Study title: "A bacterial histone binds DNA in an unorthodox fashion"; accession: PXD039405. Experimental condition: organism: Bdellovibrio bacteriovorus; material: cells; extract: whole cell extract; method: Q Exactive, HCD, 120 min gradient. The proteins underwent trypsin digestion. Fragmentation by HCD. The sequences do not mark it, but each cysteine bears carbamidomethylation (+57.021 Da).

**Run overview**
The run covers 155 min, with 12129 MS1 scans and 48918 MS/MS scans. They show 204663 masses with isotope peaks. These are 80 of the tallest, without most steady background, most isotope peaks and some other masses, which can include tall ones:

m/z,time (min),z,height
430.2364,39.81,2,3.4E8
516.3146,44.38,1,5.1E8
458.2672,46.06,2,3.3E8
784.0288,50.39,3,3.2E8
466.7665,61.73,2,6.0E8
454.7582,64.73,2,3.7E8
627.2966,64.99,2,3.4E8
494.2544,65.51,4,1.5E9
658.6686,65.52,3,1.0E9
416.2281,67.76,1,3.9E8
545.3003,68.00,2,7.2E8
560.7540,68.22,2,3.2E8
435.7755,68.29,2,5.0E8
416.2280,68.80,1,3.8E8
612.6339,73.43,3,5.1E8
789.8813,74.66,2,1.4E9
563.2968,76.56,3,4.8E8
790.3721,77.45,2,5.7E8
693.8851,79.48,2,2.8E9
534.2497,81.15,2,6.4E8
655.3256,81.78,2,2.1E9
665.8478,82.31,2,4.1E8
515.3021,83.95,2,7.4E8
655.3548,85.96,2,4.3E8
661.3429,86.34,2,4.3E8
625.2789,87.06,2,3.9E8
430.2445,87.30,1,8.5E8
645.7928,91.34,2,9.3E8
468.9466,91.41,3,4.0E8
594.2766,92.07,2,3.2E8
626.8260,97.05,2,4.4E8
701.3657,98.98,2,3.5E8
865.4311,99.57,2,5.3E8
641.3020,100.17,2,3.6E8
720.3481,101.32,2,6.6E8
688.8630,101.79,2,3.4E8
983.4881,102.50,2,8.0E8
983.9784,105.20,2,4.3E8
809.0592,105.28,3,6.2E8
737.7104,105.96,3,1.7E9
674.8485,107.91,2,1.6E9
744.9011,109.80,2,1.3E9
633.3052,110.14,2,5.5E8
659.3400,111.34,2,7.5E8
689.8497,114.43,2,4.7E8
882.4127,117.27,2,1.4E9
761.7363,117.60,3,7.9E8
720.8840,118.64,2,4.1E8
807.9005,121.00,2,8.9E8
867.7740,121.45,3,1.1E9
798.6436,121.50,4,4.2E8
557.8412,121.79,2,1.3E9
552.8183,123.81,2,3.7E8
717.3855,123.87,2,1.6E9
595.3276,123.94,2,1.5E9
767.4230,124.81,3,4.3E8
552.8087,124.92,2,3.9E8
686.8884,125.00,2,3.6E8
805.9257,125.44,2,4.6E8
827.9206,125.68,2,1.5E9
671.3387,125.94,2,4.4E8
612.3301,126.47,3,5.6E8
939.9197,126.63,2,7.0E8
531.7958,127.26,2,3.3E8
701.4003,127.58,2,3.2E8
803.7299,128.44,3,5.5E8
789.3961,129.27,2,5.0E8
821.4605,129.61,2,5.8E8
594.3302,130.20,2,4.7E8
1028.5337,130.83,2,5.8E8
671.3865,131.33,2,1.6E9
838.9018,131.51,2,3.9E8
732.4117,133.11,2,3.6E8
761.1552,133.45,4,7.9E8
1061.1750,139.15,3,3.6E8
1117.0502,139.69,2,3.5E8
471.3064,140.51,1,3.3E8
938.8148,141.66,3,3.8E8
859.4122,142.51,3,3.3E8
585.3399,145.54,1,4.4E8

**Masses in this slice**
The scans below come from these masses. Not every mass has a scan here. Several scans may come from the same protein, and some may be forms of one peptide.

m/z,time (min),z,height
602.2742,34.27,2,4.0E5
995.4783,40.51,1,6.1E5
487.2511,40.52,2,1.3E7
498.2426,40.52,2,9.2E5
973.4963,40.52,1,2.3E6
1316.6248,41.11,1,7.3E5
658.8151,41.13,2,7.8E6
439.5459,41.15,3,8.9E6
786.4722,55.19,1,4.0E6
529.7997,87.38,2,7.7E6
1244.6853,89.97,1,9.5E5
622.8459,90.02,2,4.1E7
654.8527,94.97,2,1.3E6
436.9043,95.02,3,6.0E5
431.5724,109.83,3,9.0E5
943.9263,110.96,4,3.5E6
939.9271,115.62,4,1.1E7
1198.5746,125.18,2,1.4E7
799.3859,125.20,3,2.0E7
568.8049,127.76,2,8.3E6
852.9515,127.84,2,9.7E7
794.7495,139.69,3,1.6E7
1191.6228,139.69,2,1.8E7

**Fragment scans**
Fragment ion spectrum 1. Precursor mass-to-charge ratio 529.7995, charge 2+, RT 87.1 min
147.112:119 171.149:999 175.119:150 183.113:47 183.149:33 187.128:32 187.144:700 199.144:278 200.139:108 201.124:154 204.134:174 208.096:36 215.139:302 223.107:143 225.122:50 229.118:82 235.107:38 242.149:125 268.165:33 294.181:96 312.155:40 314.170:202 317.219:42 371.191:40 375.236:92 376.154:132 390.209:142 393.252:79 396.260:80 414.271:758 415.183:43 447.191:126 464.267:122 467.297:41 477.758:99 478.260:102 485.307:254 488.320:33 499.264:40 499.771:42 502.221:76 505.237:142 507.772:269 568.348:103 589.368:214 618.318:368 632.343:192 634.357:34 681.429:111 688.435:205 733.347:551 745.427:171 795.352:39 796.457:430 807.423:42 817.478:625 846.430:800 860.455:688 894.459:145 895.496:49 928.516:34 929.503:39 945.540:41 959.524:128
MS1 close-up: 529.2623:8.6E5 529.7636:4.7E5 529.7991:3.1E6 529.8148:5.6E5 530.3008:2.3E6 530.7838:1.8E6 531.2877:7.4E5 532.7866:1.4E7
First choice: VVDLM[Oxidation]APLGK [very strong, 99%]
Protein: Transcription termination factor Rho (rho, Q6MRL2)
Assignments:
147.112 119 y1
171.149 999 a2
175.119 150 unknown
183.113 47 unknown
183.149 33 unknown
187.128 32 unknown
187.144 700 unknown
199.144 278 b2
200.139 108 unknown
201.124 154 unknown
204.134 174 y2
208.096 36 unknown
215.139 302 unknown
223.107 143 unknown
225.122 50 unknown
229.118 82 unknown
235.107 38 unknown
242.149 125 unknown
268.165 33 int(PLG)
294.181 96 unknown
312.155 40 unknown
314.170 202 b3
317.219 42 y3
371.191 40 unknown
375.236 92 unknown
376.154 132 int(DLM[Oxidation])
390.209 142 unknown
393.252 79 unknown
396.260 80 y4-18
414.271 758 y4
415.183 43 unknown
447.191 126 int(DLM[Oxidation]A)
464.267 122 unknown
467.297 41 unknown
477.758 99 unknown
478.260 102 unknown
485.307 254 y5
488.320 33 unknown
499.264 40 unknown
499.771 42 unknown
502.221 76 unknown
505.237 142 unknown
507.772 269 unknown
568.348 103 y6-64
589.368 214 unknown
618.318 368 unknown
632.343 192 y6
634.357 34 unknown
681.429 111 y7-64
688.435 205 unknown
733.347 551 unknown
745.427 171 y7
795.352 39 unknown
796.457 430 y8-64
807.423 42 unknown
817.478 625 unknown
846.430 800 unknown
860.455 688 y8
894.459 145 unknown
895.496 49 unknown
928.516 34 unknown
929.503 39 unknown
945.540 41 unknown
959.524 128 y9
Probably co-isolated: TLLDIDNTR (2+, m/z 530.79): y1 175.12; b2 215.14; y3 390.21; y4 505.24; y5 618.32; y6 733.35; y7 846.43

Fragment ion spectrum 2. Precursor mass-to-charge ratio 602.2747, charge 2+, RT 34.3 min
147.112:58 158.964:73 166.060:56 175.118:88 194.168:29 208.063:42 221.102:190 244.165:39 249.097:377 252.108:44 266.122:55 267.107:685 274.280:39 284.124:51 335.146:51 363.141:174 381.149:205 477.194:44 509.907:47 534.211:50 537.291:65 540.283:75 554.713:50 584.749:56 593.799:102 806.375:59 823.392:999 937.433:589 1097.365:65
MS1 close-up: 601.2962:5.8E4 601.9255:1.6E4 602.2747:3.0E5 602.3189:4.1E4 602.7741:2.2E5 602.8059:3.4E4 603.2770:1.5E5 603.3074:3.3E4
First choice: EHNPGEYTTR [strong, 85%]; none of these [very weak, 15%]
Protein: Transcription termination factor Rho (rho, Q6MRL2)
Assignments:
147.112 58 unknown
158.964 73 unknown
166.060 56 unknown
175.118 88 y1
194.168 29 unknown
208.063 42 unknown
221.102 190 unknown
244.165 39 unknown
249.097 377 b2-18
252.108 44 int(HN)
266.122 55 unknown
267.107 685 b2
274.280 39 unknown
284.124 51 int(PGE)
335.146 51 unknown
363.141 174 b3-18
381.149 205 b3
477.194 44 unknown
509.907 47 unknown
534.211 50 unknown
537.291 65 unknown
540.283 75 unknown
554.713 50 unknown
584.749 56 unknown
593.799 102 unknown
806.375 59 unknown
823.392 999 y7
937.433 589 y8
1097.365 65 unknown

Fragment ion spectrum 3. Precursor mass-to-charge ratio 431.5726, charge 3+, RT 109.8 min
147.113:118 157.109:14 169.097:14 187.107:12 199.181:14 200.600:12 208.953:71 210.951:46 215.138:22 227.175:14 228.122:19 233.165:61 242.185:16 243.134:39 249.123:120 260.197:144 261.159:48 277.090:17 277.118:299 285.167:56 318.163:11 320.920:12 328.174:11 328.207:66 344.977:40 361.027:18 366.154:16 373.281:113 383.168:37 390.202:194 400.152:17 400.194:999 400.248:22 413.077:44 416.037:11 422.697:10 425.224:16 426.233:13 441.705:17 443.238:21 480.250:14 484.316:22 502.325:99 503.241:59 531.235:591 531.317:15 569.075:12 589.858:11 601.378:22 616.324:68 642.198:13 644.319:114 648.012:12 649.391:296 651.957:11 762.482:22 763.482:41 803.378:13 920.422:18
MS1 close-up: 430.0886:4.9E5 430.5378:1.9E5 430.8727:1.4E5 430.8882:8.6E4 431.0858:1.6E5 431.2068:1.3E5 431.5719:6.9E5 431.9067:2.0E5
First choice: RQDMIFEILK [very strong, 99%]
Protein: Transcription termination factor Rho (rho, Q6MRL2)
Assignments:
147.113 118 y1
157.109 14 unknown
169.097 14 unknown
187.107 12 unknown
199.181 14 int(IL-28)
200.600 12 b3^2
208.953 71 unknown
210.951 46 unknown
215.138 22 int(EI-28)
227.175 14 int(IL)
228.122 19 unknown
233.165 61 int(IF-28)
242.185 16 y2-18
243.134 39 int(EI)
249.123 120 int(FE-28)
260.197 144 y2
261.159 48 int(IF)
277.090 17 unknown
277.118 299 int(FE)
285.167 56 b2
318.163 11 unknown
320.920 12 unknown
328.174 11 unknown
328.207 66 unknown
344.977 40 unknown
361.027 18 unknown
366.154 16 unknown
373.281 113 y3
383.168 37 b3-17
390.202 194 int(IFE)
400.152 17 unknown
400.194 999 b3
400.248 22 unknown
413.077 44 unknown
416.037 11 unknown
422.697 10 unknown
425.224 16 unknown
426.233 13 unknown
441.705 17 unknown
443.238 21 unknown
480.250 14 unknown
484.316 22 y4-18
502.325 99 y4
503.241 59 a4
531.235 591 b4
531.317 15 unknown
569.075 12 unknown
589.858 11 unknown
601.378 22 unknown
616.324 68 a5
642.198 13 unknown
644.319 114 b5
648.012 12 unknown
649.391 296 y5
651.957 11 unknown
762.482 22 y6
763.482 41 unknown
803.378 13 unknown
920.422 18 b7

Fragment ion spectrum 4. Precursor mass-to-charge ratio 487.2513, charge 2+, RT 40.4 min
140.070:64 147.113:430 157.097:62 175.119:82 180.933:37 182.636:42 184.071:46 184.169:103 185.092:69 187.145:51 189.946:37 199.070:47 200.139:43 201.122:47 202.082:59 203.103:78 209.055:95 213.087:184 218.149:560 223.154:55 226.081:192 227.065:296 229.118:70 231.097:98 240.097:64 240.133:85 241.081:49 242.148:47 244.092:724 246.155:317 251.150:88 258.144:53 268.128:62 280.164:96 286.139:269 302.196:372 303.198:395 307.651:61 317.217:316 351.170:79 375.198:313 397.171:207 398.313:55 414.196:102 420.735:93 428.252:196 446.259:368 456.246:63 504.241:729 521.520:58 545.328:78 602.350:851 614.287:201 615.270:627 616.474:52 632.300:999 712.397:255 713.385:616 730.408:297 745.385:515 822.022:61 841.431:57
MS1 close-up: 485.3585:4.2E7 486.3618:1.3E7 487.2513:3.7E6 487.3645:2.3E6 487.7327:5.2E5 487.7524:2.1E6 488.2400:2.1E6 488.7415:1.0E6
First choice: DQQGVEVAK [very strong, 99%]
Protein: Transcription termination factor Rho (rho, Q6MRL2)
Assignments:
140.070 64 unknown
147.113 430 y1
157.097 62 int(GV)
175.119 82 unknown
180.933 37 unknown
182.636 42 unknown
184.071 46 unknown
184.169 103 unknown
185.092 69 unknown
187.145 51 unknown
189.946 37 unknown
199.070 47 unknown
200.139 43 y2-18
201.122 47 y2-17
202.082 59 unknown
203.103 78 unknown
209.055 95 unknown
213.087 184 unknown
218.149 560 y2
223.154 55 unknown
226.081 192 b2-18
227.065 296 b2-17
229.118 70 int(VE)
231.097 98 unknown
240.097 64 unknown
240.133 85 unknown
241.081 49 unknown
242.148 47 unknown
244.092 724 b2
246.155 317 unknown
251.150 88 unknown
258.144 53 unknown
268.128 62 int(GVE-18)
280.164 96 unknown
286.139 269 int(GVE)
302.196 372 unknown
303.198 395 unknown
307.651 61 unknown
317.217 316 y3
351.170 79 unknown
375.198 313 unknown
397.171 207 unknown
398.313 55 unknown
414.196 102 int(QGVE)
420.735 93 y8-18^2
428.252 196 y4-18
446.259 368 y4
456.246 63 unknown
504.241 729 unknown
521.520 58 unknown
545.328 78 y5
602.350 851 y6
614.287 201 unknown
615.270 627 unknown
616.474 52 unknown
632.300 999 unknown
712.397 255 y7-18
713.385 616 y7-17
730.408 297 y7
745.385 515 unknown
822.022 61 unknown
841.431 57 y8-17

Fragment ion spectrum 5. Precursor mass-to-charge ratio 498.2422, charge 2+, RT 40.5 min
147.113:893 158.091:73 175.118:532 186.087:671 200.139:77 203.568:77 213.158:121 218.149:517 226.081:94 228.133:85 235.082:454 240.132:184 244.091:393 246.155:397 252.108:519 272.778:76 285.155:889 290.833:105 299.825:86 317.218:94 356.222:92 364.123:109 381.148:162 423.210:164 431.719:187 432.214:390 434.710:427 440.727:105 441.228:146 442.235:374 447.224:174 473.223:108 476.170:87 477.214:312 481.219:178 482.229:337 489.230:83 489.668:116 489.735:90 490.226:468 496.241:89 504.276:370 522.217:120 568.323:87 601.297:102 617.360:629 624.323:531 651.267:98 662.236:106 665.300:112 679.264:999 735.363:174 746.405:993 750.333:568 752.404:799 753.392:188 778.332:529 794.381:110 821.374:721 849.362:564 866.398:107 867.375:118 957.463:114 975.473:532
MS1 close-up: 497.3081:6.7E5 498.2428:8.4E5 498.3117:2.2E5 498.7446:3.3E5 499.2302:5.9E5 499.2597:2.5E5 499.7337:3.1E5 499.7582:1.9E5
Compared with scan 4, the neutral mass is about 21.98 Da heavier. Recurring here: scan 4's b2, y1, y2 and y3. Shifted by that mass: scan 4's y6 to 624.32.
First choice: DQQGVEVAK with a sodium ion in place of a proton (+21.982 Da) (unlocalised) [strong, 90%]
Protein: Transcription termination factor Rho (rho, Q6MRL2)
Assignments:
147.113 893 y1
158.091 73 unknown
175.118 532 unknown
186.087 671 unknown
200.139 77 y2-18
203.568 77 unknown
213.158 121 unknown
218.149 517 y2
226.081 94 b2-18
228.133 85 unknown
235.082 454 unknown
240.132 184 unknown
244.091 393 b2
246.155 397 unknown
252.108 519 unknown
272.778 76 unknown
285.155 889 int(QGV)
290.833 105 unknown
299.825 86 unknown
317.218 94 y3
356.222 92 unknown
364.123 109 unknown
381.148 162 unknown
423.210 164 unknown
431.719 187 y8-18^2
432.214 390 y8-17^2
434.710 427 unknown
440.727 105 y8^2
441.228 146 unknown
442.235 374 unknown
447.224 174 unknown
473.223 108 unknown
476.170 87 unknown
477.214 312 unknown
481.219 178 unknown
482.229 337 unknown
489.230 83 prec-18^2
489.668 116 unknown
489.735 90 prec-18^2 13C
490.226 468 unknown
496.241 89 unknown
504.276 370 unknown
522.217 120 unknown
568.323 87 unknown
601.297 102 unknown
617.360 629 unknown
624.323 531 y6
651.267 98 a6
662.236 106 b6-17
665.300 112 unknown
679.264 999 b6
735.363 174 y7-17
746.405 993 unknown
750.333 568 a7
752.404 799 unknown
753.392 188 unknown
778.332 529 b7
794.381 110 unknown
821.374 721 a8
849.362 564 b8
866.398 107 unknown
867.375 118 unknown
957.463 114 unknown
975.473 532 unknown

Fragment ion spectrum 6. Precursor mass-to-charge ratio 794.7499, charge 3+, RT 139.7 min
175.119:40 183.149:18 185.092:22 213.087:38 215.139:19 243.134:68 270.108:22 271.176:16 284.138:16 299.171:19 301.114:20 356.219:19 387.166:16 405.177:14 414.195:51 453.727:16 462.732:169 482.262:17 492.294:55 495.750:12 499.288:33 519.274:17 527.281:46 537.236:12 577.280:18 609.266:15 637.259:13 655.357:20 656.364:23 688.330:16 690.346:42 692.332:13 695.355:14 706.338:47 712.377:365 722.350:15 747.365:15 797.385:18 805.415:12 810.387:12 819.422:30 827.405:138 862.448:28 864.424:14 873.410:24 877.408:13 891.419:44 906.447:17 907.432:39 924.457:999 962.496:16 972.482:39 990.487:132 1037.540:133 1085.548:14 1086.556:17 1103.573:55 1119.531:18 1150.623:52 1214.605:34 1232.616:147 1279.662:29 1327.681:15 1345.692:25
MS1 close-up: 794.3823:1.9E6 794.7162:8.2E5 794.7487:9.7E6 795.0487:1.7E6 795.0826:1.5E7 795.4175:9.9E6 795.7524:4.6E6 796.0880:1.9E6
First choice: LGQDIYGSGVLEILPDGYGFLR [very strong, 99%]
Protein: Transcription termination factor Rho (rho, Q6MRL2)
Assignments:
175.119 40 y1
183.149 18 unknown
185.092 22 int(PD-28)
213.087 38 int(PD)
215.139 19 int(LE-28)
243.134 68 int(LE)
270.108 22 int(PDG)
271.176 16 a3
284.138 16 unknown
299.171 19 b3
301.114 20 int(GQD)
356.219 19 int(LEI)
387.166 16 unknown
405.177 14 unknown
414.195 51 b4
453.727 16 y8-18^2
462.732 169 y8^2
482.262 17 unknown
492.294 55 y4
495.750 12 unknown
499.288 33 a5
519.274 17 y9^2
527.281 46 b5
537.236 12 unknown
577.280 18 unknown
609.266 15 unknown
637.259 13 int(PDGYGF)
655.357 20 y5
656.364 23 unknown
688.330 16 unknown
690.346 42 b6
692.332 13 unknown
695.355 14 y6-17
706.338 47 unknown
712.377 365 y6
722.350 15 unknown
747.365 15 b7
797.385 18 unknown
805.415 12 unknown
810.387 12 unknown
819.422 30 unknown
827.405 138 y7
862.448 28 unknown
864.424 14 unknown
873.410 24 b9-18
877.408 13 unknown
891.419 44 b9
906.447 17 y8-18
907.432 39 y8-17
924.457 999 y8
962.496 16 a10
972.482 39 b10-18
990.487 132 b10
1037.540 133 y9
1085.548 14 unknown
1086.556 17 unknown
1103.573 55 b11
1119.531 18 unknown
1150.623 52 y10
1214.605 34 b12-18
1232.616 147 b12
1279.662 29 y11
1327.681 15 b13-18
1345.692 25 b13

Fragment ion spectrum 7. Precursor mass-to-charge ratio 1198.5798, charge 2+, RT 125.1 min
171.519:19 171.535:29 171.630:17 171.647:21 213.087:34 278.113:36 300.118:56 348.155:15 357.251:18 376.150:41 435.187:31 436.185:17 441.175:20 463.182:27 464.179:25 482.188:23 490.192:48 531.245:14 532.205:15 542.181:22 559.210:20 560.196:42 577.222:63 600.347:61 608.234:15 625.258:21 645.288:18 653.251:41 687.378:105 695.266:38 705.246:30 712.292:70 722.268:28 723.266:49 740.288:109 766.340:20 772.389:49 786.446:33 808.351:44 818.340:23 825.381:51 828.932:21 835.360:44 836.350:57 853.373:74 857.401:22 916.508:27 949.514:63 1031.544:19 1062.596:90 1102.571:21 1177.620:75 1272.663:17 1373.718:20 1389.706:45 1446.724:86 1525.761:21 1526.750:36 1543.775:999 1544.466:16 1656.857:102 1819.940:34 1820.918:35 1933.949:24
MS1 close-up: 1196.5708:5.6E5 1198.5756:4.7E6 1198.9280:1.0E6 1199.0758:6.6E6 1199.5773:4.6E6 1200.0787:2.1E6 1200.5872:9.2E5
First choice: SPDYNYLPGPDDIYVSPSQIR [very strong, 99%]
Protein: Transcription termination factor Rho (rho, Q6MRL2)
Assignments:
171.519 19 unknown
171.535 29 unknown
171.630 17 unknown
171.647 21 unknown
213.087 34 int(PD)
278.113 36 int(YN)
300.118 56 b3
348.155 15 unknown
357.251 18 unknown
376.150 41 int(PDY)
435.187 31 a4
436.185 17 unknown
441.175 20 int(YNY)
463.182 27 b4
464.179 25 unknown
482.188 23 int(PGPDD)
490.192 48 int(PDYN)
531.245 14 unknown
532.205 15 unknown
542.181 22 unknown
559.210 20 b5-18
560.196 42 b5-17
577.222 63 b5
600.347 61 y5
608.234 15 unknown
625.258 21 unknown
645.288 18 unknown
653.251 41 unknown
687.378 105 y6
695.266 38 unknown
705.246 30 unknown
712.292 70 a6
722.268 28 unknown
723.266 49 b6-17
740.288 109 b6
766.340 20 int(PDYNYL)
772.389 49 y14^2
786.446 33 y7
808.351 44 unknown
818.340 23 unknown
825.381 51 a7
828.932 21 y15^2
835.360 44 b7-18
836.350 57 b7-17
853.373 74 b7
857.401 22 unknown
916.508 27 unknown
949.514 63 y8
1031.544 19 unknown
1062.596 90 y9
1102.571 21 unknown
1177.620 75 y10
1272.663 17 unknown
1373.718 20 unknown
1389.706 45 y12
1446.724 86 y13
1525.761 21 y14-18
1526.750 36 y14-17
1543.775 999 y14
1544.466 16 unknown
1656.857 102 y15
1819.940 34 unknown
1820.918 35 unknown
1933.949 24 y17

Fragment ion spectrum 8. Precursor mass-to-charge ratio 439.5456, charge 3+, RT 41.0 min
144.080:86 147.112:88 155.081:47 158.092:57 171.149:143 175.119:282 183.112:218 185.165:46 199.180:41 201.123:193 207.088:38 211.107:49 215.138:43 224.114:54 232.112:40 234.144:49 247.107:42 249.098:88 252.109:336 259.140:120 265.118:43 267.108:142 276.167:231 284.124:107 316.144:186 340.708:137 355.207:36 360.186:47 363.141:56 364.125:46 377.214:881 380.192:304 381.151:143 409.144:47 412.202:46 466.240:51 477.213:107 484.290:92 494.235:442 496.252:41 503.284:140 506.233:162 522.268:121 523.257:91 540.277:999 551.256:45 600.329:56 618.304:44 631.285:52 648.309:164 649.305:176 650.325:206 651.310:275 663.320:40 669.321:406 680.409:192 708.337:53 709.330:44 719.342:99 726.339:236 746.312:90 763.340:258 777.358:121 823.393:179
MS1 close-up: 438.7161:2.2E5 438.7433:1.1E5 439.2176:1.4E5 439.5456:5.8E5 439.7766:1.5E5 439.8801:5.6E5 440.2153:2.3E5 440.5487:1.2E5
Compared with scan 2, the neutral mass is about 113.08 Da heavier. Shared peaks include that scan's y1 and y7. Shifted by that mass: that scan's b2 to 380.19 (b3 here), b3 to 494.24 (b4 here).
First choice: LEHNPGEYTTR [very strong, 99%]
Protein: Transcription termination factor Rho (rho, Q6MRL2)
Assignments:
144.080 86 unknown
147.112 88 unknown
155.081 47 int(PG)
158.092 57 y1-17
171.149 143 unknown
175.119 282 y1
183.112 218 unknown
185.165 46 unknown
199.180 41 unknown
201.123 193 unknown
207.088 38 unknown
211.107 49 unknown
215.138 43 a2
224.114 54 int(HN-28)
232.112 40 unknown
234.144 49 unknown
247.107 42 int(YT-18)
249.098 88 int(EH-18)
252.109 336 int(HN)
259.140 120 y2-17
265.118 43 int(YT)
267.108 142 int(EH)
276.167 231 y2
284.124 107 int(PGE)
316.144 186 b6-17^2
340.708 137 unknown
355.207 36 unknown
360.186 47 y3-17
363.141 56 int(EHN-18)
364.125 46 unknown
377.214 881 y3
380.192 304 b3
381.151 143 int(EHN)
409.144 47 unknown
412.202 46 y7^2
466.240 51 a4
477.213 107 b4-17
484.290 92 unknown
494.235 442 b4
496.252 41 unknown
503.284 140 unknown
506.233 162 unknown
522.268 121 y4-18
523.257 91 y4-17
540.277 999 y4
551.256 45 unknown
600.329 56 unknown
618.304 44 unknown
631.285 52 b6-17
648.309 164 b6
649.305 176 unknown
650.325 206 unknown
651.310 275 y5-18
663.320 40 unknown
669.321 406 y5
680.409 192 unknown
708.337 53 y6-18
709.330 44 unknown
719.342 99 unknown
726.339 236 y6
746.312 90 unknown
763.340 258 unknown
777.358 121 b7
823.393 179 y7

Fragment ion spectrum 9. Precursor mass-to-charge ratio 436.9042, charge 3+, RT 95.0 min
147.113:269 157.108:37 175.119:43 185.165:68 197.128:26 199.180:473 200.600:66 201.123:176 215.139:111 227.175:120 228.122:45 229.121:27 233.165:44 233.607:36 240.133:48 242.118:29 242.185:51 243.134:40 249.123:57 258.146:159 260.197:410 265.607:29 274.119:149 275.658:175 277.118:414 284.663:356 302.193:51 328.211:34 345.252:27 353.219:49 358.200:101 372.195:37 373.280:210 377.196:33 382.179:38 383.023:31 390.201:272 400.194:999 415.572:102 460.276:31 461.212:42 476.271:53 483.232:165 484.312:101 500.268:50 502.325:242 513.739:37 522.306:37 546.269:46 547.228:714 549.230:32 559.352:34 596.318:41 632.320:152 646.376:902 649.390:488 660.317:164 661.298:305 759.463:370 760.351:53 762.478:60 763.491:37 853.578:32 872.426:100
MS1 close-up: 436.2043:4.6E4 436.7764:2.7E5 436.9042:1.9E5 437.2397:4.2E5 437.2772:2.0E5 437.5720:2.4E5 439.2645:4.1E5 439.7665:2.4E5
Compared with scan 3, the neutral mass is about 15.99 Da heavier. Shared peaks include scan 3's b3, b3^2, y1, y2, y3, y4, y5 and y6. Moved by the same mass: that scan's b4 to 547.23, b5 to 660.32.
First choice: RQDM[Oxidation]IFEILK [very strong, 99%]
Protein: Transcription termination factor Rho (rho, Q6MRL2)
Assignments:
147.113 269 y1
157.108 37 unknown
175.119 43 unknown
185.165 68 unknown
197.128 26 unknown
199.180 473 int(IL-28)
200.600 66 b3^2
201.123 176 unknown
215.139 111 int(EI-28)
227.175 120 int(IL)
228.122 45 unknown
229.121 27 unknown
233.165 44 unknown
233.607 36 unknown
240.133 48 unknown
242.118 29 unknown
242.185 51 y2-18
243.134 40 int(EI)
249.123 57 int(FE-28)
258.146 159 unknown
260.197 410 y2
265.607 29 b4-17^2
274.119 149 b4^2
275.658 175 unknown
277.118 414 int(FE)
284.663 356 unknown
302.193 51 unknown
328.211 34 unknown
345.252 27 unknown
353.219 49 unknown
358.200 101 unknown
372.195 37 a3
373.280 210 y3
377.196 33 unknown
382.179 38 b3-18
383.023 31 unknown
390.201 272 int(IFE)
400.194 999 b3
415.572 102 prec-64^3
460.276 31 unknown
461.212 42 unknown
476.271 53 unknown
483.232 165 b4-64
484.312 101 y4-18
500.268 50 unknown
502.325 242 y4
513.739 37 unknown
522.306 37 unknown
546.269 46 unknown
547.228 714 b4
549.230 32 unknown
559.352 34 unknown
596.318 41 b5-64
632.320 152 a5
646.376 902 unknown
649.390 488 y5
660.317 164 b5
661.298 305 unknown
759.463 370 unknown
760.351 53 unknown
762.478 60 y6
763.491 37 unknown
853.578 32 unknown
872.426 100 b7-64

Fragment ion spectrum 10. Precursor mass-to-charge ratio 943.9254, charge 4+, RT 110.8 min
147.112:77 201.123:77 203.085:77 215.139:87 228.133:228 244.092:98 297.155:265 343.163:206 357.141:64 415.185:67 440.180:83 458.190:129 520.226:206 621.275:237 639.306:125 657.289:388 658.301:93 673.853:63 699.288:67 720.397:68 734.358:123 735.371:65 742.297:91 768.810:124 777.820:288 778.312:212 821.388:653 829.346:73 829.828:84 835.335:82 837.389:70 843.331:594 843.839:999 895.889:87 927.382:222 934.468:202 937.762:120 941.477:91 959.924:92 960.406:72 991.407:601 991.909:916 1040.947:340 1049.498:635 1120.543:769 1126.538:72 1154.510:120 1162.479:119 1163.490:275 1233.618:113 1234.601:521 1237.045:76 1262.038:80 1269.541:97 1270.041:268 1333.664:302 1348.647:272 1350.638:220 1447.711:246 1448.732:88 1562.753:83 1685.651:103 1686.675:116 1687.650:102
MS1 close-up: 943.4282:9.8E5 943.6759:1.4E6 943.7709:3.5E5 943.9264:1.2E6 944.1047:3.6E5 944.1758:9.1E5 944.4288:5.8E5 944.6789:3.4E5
First choice: GRDEAQPM[Oxidation]GDDAHSAMPAQVQDVDLADISLTDEEK at M+2 [strong, 95%]
Protein: Transcription termination factor Rho (rho, Q6MRL2)
Assignments:
147.112 77 y1
201.123 77 int(IS)
203.085 77 int(AM)
215.139 87 int(LT)
228.133 228 int(QV)
244.092 98 int(QD)
297.155 265 int(AQP)
343.163 206 int(VQD)
357.141 64 unknown
415.185 67 int(DLAD)
440.180 83 b4-18
458.190 129 b4
520.226 206 y4
621.275 237 y5
639.306 125 int(PAQVQD)
657.289 388 b6
658.301 93 unknown
673.853 63 unknown
699.288 67 unknown
720.397 68 unknown
734.358 123 y6
735.371 65 unknown
742.297 91 b14^2
768.810 124 b15-18^2
777.820 288 b15^2
778.312 212 unknown
821.388 653 y7
829.346 73 unknown
829.828 84 unknown
835.335 82 unknown
837.389 70 y15-17^2
843.331 594 b16^2
843.839 999 b16^2 13C
895.889 87 unknown
927.382 222 b18^2
934.468 202 y8
937.762 120 unknown
941.477 91 unknown
959.924 92 unknown
960.406 72 unknown
991.407 601 b19^2
991.909 916 b19^2 13C
1040.947 340 b20^2
1049.498 635 y9
1120.543 769 y10
1126.538 72 unknown
1154.510 120 unknown
1162.479 119 b22^2
1163.490 275 unknown
1233.618 113 y11
1234.601 521 unknown
1237.045 76 unknown
1262.038 80 unknown
1269.541 97 b24^2
1270.041 268 b24^2 13C
1333.664 302 unknown
1348.647 272 y12
1350.638 220 unknown
1447.711 246 y13
1448.732 88 unknown
1562.753 83 y14
1685.651 103 b16
1686.675 116 unknown
1687.650 102 unknown

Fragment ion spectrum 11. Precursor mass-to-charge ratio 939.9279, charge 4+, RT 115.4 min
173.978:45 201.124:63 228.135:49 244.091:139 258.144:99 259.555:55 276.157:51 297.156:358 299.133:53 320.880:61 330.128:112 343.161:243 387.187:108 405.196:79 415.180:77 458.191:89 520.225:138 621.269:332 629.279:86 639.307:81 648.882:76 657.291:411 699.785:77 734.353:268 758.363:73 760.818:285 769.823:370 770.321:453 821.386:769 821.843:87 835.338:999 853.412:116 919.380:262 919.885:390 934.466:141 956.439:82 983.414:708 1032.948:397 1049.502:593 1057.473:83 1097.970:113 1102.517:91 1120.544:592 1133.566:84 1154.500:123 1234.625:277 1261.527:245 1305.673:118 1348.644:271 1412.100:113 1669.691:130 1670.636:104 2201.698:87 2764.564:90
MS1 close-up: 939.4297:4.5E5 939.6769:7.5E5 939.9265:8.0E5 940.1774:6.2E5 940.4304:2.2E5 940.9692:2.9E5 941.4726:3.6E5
First choice: GRDEAQPMGDDAHSAMPAQVQDVDLADISLTDEEK at M+2 [very strong, 99%]
Protein: Transcription termination factor Rho (rho, Q6MRL2)
Assignments:
173.978 45 unknown
201.124 63 int(IS)
228.135 49 int(QV)
244.091 139 int(QD)
258.144 99 y2-18
259.555 55 unknown
276.157 51 y2
297.156 358 int(AQP)
299.133 53 unknown
320.880 61 unknown
330.128 112 int(DVD)
343.161 243 int(VQD)
387.187 108 y3-18
405.196 79 y3
415.180 77 int(DLAD)
458.191 89 b4
520.225 138 y4
621.269 332 y5
629.279 86 unknown
639.307 81 int(PAQVQD)
648.882 76 unknown
657.291 411 b6
699.785 77 unknown
734.353 268 y6
758.363 73 unknown
760.818 285 b15-18^2
769.823 370 b15^2
770.321 453 b15^2 13C
821.386 769 y7
821.843 87 unknown
835.338 999 b16^2
853.412 116 unknown
919.380 262 b18^2
919.885 390 b18^2 13C
934.466 141 y8
956.439 82 unknown
983.414 708 b19^2
1032.948 397 b20^2
1049.502 593 y9
1057.473 83 unknown
1097.970 113 unknown
1102.517 91 y10-18
1120.544 592 y10
1133.566 84 unknown
1154.500 123 b22^2
1234.625 277 unknown
1261.527 245 b24^2
1305.673 118 unknown
1348.644 271 y12
1412.100 113 unknown
1669.691 130 b16
1670.636 104 unknown
2201.698 87 unknown
2764.564 90 unknown

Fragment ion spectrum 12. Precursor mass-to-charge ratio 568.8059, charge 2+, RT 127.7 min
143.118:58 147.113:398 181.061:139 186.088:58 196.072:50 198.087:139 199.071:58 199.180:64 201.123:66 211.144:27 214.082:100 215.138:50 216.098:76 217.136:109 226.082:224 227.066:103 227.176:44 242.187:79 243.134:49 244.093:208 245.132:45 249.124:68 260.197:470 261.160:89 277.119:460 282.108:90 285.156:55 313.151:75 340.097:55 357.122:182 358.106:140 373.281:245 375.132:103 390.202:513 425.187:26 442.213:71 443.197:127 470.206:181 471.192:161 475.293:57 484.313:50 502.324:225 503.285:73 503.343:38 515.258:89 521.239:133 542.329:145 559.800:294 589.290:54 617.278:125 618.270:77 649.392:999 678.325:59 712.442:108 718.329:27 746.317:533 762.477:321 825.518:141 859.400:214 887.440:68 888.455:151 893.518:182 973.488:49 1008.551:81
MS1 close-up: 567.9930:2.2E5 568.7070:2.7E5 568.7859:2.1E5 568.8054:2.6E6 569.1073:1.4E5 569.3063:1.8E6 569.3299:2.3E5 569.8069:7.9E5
Compared with scan 3, this peptide measures about 156.10 Da lighter. The peaks in common include scan 3's y1, y2, y3, y4, y5 and y6. Shifted by that mass: that scan's b3 to 244.09 (b2 here), b4 to 375.13 (b3 here).
First choice: QDMIFEILK [very strong, 99%]
Protein: Transcription termination factor Rho (rho, Q6MRL2)
Assignments:
143.118 58 unknown
147.113 398 y1
181.061 139 unknown
186.088 58 unknown
196.072 50 unknown
198.087 139 unknown
199.071 58 unknown
199.180 64 int(IL-28)
201.123 66 unknown
211.144 27 unknown
214.082 100 unknown
215.138 50 int(EI-28)
216.098 76 a2
217.136 109 int(MI-28)
226.082 224 b2-18
227.066 103 b2-17
227.176 44 int(IL)
242.187 79 y2-18
243.134 49 int(EI)
244.093 208 b2
245.132 45 int(MI)
249.124 68 int(FE-28)
260.197 470 y2
261.160 89 int(IF)
277.119 460 int(FE)
282.108 90 unknown
285.156 55 unknown
313.151 75 unknown
340.097 55 unknown
357.122 182 b3-18
358.106 140 b3-17
373.281 245 y3
375.132 103 b3
390.202 513 int(IFE)
425.187 26 unknown
442.213 71 unknown
443.197 127 unknown
470.206 181 b4-18
471.192 161 b4-17
475.293 57 unknown
484.313 50 y4-18
502.324 225 y4
503.285 73 int(IFEI)
503.343 38 unknown
515.258 89 unknown
521.239 133 int(MIFE)
542.329 145 unknown
559.800 294 prec-18^2
589.290 54 unknown
617.278 125 b5-18
618.270 77 unknown
649.392 999 y5
678.325 59 unknown
712.442 108 unknown
718.329 27 unknown
746.317 533 b6-18
762.477 321 y6
825.518 141 unknown
859.400 214 b7-18
887.440 68 unknown
888.455 151 unknown
893.518 182 y7
973.488 49 unknown
1008.551 81 y8

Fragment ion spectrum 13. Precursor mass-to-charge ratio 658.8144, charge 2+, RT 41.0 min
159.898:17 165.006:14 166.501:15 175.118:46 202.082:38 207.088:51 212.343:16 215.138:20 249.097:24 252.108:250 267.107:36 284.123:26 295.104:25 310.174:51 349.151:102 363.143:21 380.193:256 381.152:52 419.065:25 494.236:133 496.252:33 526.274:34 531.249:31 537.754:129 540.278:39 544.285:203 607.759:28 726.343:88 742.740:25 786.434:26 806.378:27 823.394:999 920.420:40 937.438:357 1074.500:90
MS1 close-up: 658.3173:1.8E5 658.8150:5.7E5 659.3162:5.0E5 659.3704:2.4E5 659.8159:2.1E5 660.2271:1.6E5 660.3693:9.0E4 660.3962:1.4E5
Same neutral mass as scan 8, in a different charge state and at about the same time. Shared peaks include scan 8's b3, b4, y1, y4, y6 and y7.
First choice: LEHNPGEYTTR [very strong, 99%]
Protein: Transcription termination factor Rho (rho, Q6MRL2)
Assignments:
159.898 17 unknown
165.006 14 unknown
166.501 15 unknown
175.118 46 y1
202.082 38 unknown
207.088 51 unknown
212.343 16 unknown
215.138 20 a2
249.097 24 int(EH-18)
252.108 250 int(HN)
267.107 36 int(EH)
284.123 26 int(PGE)
295.104 25 unknown
310.174 51 unknown
349.151 102 unknown
363.143 21 int(EHN-18)
380.193 256 b3
381.152 52 int(EHN)
419.065 25 unknown
494.236 133 b4
496.252 33 unknown
526.274 34 unknown
531.249 31 unknown
537.754 129 y9^2
540.278 39 y4
544.285 203 unknown
607.759 28 unknown
726.343 88 y6
742.740 25 unknown
786.434 26 unknown
806.378 27 unknown
823.394 999 y7
920.420 40 y8-17
937.438 357 y8
1074.500 90 y9

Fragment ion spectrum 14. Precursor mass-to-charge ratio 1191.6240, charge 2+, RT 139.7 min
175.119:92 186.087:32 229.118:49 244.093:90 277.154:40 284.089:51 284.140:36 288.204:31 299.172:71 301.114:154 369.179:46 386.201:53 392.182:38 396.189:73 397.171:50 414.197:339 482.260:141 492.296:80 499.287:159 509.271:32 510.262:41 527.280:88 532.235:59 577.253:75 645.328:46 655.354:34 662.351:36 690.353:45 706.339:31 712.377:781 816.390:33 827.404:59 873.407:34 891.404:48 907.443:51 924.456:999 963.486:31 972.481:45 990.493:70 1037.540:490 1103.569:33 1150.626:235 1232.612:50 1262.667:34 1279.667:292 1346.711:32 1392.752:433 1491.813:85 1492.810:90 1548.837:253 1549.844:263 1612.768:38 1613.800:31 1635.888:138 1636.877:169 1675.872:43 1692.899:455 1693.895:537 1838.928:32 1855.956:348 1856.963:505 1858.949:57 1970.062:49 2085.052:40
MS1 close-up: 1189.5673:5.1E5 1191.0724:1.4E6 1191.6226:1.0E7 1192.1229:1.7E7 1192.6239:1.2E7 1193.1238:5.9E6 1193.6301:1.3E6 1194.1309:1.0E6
The same neutral mass as scan 6, in a different charge state and at about the same time. Recurring here: that scan's y4, y5, y6, y7, y8, y9, y10 and y11.
First choice: LGQDIYGSGVLEILPDGYGFLR [very strong, 99%]
Protein: Transcription termination factor Rho (rho, Q6MRL2)
Assignments:
175.119 92 y1
186.087 32 int(GQ)
229.118 49 int(DI)
244.093 90 int(QD)
277.154 40 int(IY)
284.089 51 unknown
284.140 36 unknown
288.204 31 y2
299.172 71 b3
301.114 154 int(GQD)
369.179 46 unknown
386.201 53 a4
392.182 38 int(DIY)
396.189 73 b4-18
397.171 50 b4-17
414.197 339 b4
482.260 141 unknown
492.296 80 y4
499.287 159 a5
509.271 32 b5-18
510.262 41 b5-17
527.280 88 b5
532.235 59 unknown
577.253 75 unknown
645.328 46 unknown
655.354 34 y5
662.351 36 a6
690.353 45 b6
706.339 31 unknown
712.377 781 y6
816.390 33 b8-18
827.404 59 y7
873.407 34 b9-18
891.404 48 unknown
907.443 51 y8-17
924.456 999 y8
963.486 31 unknown
972.481 45 b10-18
990.493 70 b10
1037.540 490 y9
1103.569 33 b11
1150.626 235 y10
1232.612 50 b12
1262.667 34 unknown
1279.667 292 y11
1346.711 32 unknown
1392.752 433 y12
1491.813 85 y13
1492.810 90 y13 13C
1548.837 253 y14
1549.844 263 y14 13C
1612.768 38 unknown
1613.800 31 unknown
1635.888 138 y15
1636.877 169 unknown
1675.872 43 y16-17
1692.899 455 y16
1693.895 537 y16 13C
1838.928 32 y17-17
1855.956 348 y17
1856.963 505 y17 13C
1858.949 57 unknown
1970.062 49 unknown
2085.052 40 unknown

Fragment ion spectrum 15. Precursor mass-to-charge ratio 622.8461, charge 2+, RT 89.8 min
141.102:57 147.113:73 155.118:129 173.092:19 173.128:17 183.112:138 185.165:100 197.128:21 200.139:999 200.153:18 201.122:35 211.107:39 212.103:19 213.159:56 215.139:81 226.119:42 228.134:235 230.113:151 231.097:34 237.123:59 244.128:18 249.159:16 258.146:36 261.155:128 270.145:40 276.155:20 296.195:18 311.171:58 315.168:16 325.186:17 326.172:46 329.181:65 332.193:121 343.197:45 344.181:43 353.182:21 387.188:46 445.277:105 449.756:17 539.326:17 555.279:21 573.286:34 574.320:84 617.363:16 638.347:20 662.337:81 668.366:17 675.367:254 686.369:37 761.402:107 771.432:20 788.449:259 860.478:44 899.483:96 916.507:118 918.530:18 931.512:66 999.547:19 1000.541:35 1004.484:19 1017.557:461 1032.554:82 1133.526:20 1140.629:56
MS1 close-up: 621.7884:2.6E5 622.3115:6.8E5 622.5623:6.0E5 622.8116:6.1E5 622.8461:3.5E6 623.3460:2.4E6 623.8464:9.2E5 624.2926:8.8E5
First choice: NITQLTELANK [very strong, 99%]
Protein: Transcription termination factor Rho (rho, Q6MRL2)
Assignments:
141.102 57 unknown
147.113 73 y1
155.118 129 unknown
173.092 19 unknown
173.128 17 unknown
183.112 138 unknown
185.165 100 unknown
197.128 21 int(IT-18)
200.139 999 a2
200.153 18 unknown
201.122 35 unknown
211.107 39 b2-17
212.103 19 int(TQ-18)
213.159 56 unknown
215.139 81 int(IT)
226.119 42 unknown
228.134 235 b2
230.113 151 int(TQ)
231.097 34 int(TE)
237.123 59 unknown
244.128 18 y2-17
249.159 16 unknown
258.146 36 unknown
261.155 128 y2
270.145 40 unknown
276.155 20 unknown
296.195 18 unknown
311.171 58 b3-18
315.168 16 y3-17
325.186 17 int(ITQ-18)
326.172 46 int(LTE-18)
329.181 65 b3
332.193 121 y3
343.197 45 int(ITQ)
344.181 43 int(LTE)
353.182 21 unknown
387.188 46 unknown
445.277 105 y4
449.756 17 y8-18^2
539.326 17 unknown
555.279 21 unknown
573.286 34 unknown
574.320 84 y5
617.363 16 unknown
638.347 20 unknown
662.337 81 unknown
668.366 17 unknown
675.367 254 y6
686.369 37 unknown
761.402 107 unknown
771.432 20 unknown
788.449 259 y7
860.478 44 unknown
899.483 96 y8-17
916.507 118 y8
918.530 18 unknown
931.512 66 unknown
999.547 19 y9-18
1000.541 35 unknown
1004.484 19 unknown
1017.557 461 y9
1032.554 82 unknown
1133.526 20 unknown
1140.629 56 unknown

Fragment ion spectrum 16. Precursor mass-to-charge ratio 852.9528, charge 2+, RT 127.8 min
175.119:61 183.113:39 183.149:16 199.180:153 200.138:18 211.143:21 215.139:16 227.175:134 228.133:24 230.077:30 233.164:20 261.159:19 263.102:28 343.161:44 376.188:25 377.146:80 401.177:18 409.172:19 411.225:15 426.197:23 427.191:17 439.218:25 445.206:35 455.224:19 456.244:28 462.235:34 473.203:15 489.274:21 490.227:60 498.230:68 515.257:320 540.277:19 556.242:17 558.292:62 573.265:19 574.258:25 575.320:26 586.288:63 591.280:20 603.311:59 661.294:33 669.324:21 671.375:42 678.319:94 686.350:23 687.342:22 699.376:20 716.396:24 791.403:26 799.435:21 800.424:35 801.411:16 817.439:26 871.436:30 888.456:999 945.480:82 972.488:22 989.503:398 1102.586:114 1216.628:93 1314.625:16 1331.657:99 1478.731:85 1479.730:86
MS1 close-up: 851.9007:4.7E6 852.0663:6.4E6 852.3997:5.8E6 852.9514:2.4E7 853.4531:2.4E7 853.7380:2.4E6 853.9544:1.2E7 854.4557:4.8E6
First choice: ILFDNLTPLYPNER [very strong, 99%]
Protein: Transcription termination factor Rho (rho, Q6MRL2)
Assignments:
175.119 61 y1
183.113 39 unknown
183.149 16 int(PL-28)
199.180 153 a2
200.138 18 int(NL-28)
211.143 21 int(PL)
215.139 16 int(LT)
227.175 134 b2
228.133 24 int(NL)
230.077 30 int(DN)
233.164 20 int(LF-28)
261.159 19 int(LF)
263.102 28 int(FD)
343.161 44 int(DNL)
376.188 25 int(LFD)
377.146 80 int(FDN)
401.177 18 y3-17
409.172 19 unknown
411.225 15 unknown
426.197 23 unknown
427.191 17 unknown
439.218 25 unknown
445.206 35 unknown
455.224 19 unknown
456.244 28 unknown
462.235 34 unknown
473.203 15 unknown
489.274 21 b4
490.227 60 int(LFDN)
498.230 68 y4-17
515.257 320 y4
540.277 19 unknown
556.242 17 unknown
558.292 62 unknown
573.265 19 unknown
574.258 25 unknown
575.320 26 a5
586.288 63 b5-17
591.280 20 unknown
603.311 59 b5
661.294 33 y5-17
669.324 21 unknown
671.375 42 unknown
678.319 94 y5
686.350 23 unknown
687.342 22 unknown
699.376 20 b6-17
716.396 24 b6
791.403 26 y6
799.435 21 b7-18
800.424 35 b7-17
801.411 16 unknown
817.439 26 b7
871.436 30 y7-17
888.456 999 y7
945.480 82 unknown
972.488 22 unknown
989.503 398 y8
1102.586 114 y9
1216.628 93 y10
1314.625 16 y11-17
1331.657 99 y11
1478.731 85 y12
1479.730 86 y12 13C

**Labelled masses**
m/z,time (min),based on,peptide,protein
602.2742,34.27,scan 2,EHNPGEYTTR,rho
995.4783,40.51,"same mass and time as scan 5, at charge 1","DQQGVEVAK plus a sodium ion in place of a proton (+21.982 Da), site not determined",rho
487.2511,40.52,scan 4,DQQGVEVAK,rho
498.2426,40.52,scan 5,DQQGVEVAK + a sodium ion in place of a proton (+21.982 Da) (site open),rho
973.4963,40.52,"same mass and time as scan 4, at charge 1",DQQGVEVAK,rho
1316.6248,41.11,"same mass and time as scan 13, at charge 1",LEHNPGEYTTR,rho
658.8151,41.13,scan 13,LEHNPGEYTTR,rho
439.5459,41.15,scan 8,LEHNPGEYTTR,rho
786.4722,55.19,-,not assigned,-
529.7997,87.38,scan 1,VVDLM[Oxidation]APLGK,rho
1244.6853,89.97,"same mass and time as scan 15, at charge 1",NITQLTELANK,rho
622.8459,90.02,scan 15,NITQLTELANK,rho
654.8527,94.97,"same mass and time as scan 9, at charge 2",RQDM[Oxidation]IFEILK,rho
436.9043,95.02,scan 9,RQDM[Oxidation]IFEILK,rho
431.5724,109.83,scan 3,RQDMIFEILK,rho
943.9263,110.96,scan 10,GRDEAQPM[Oxidation]GDDAHSAMPAQVQDVDLADISLTDEEK at M+2,rho
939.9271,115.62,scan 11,GRDEAQPMGDDAHSAMPAQVQDVDLADISLTDEEK at M+2,rho
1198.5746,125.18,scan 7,SPDYNYLPGPDDIYVSPSQIR,rho
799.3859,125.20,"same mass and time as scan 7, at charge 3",SPDYNYLPGPDDIYVSPSQIR,rho
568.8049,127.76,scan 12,QDMIFEILK,rho
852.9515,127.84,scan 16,ILFDNLTPLYPNER,rho
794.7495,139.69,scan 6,LGQDIYGSGVLEILPDGYGFLR,rho
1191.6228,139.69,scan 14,LGQDIYGSGVLEILPDGYGFLR,rho

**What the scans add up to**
- Scans 1, 2, 3, 4, 5, 6, 7, 8, 9, 10, 11, 12, 13, 14, 15 and 16: 11 peptides of Transcription termination factor Rho (rho, Q6MRL2). These scans cover residues 6-14, 128-162, 174-184, 195-204, 209-251, 295-308 and 311-331 of its 581 residues.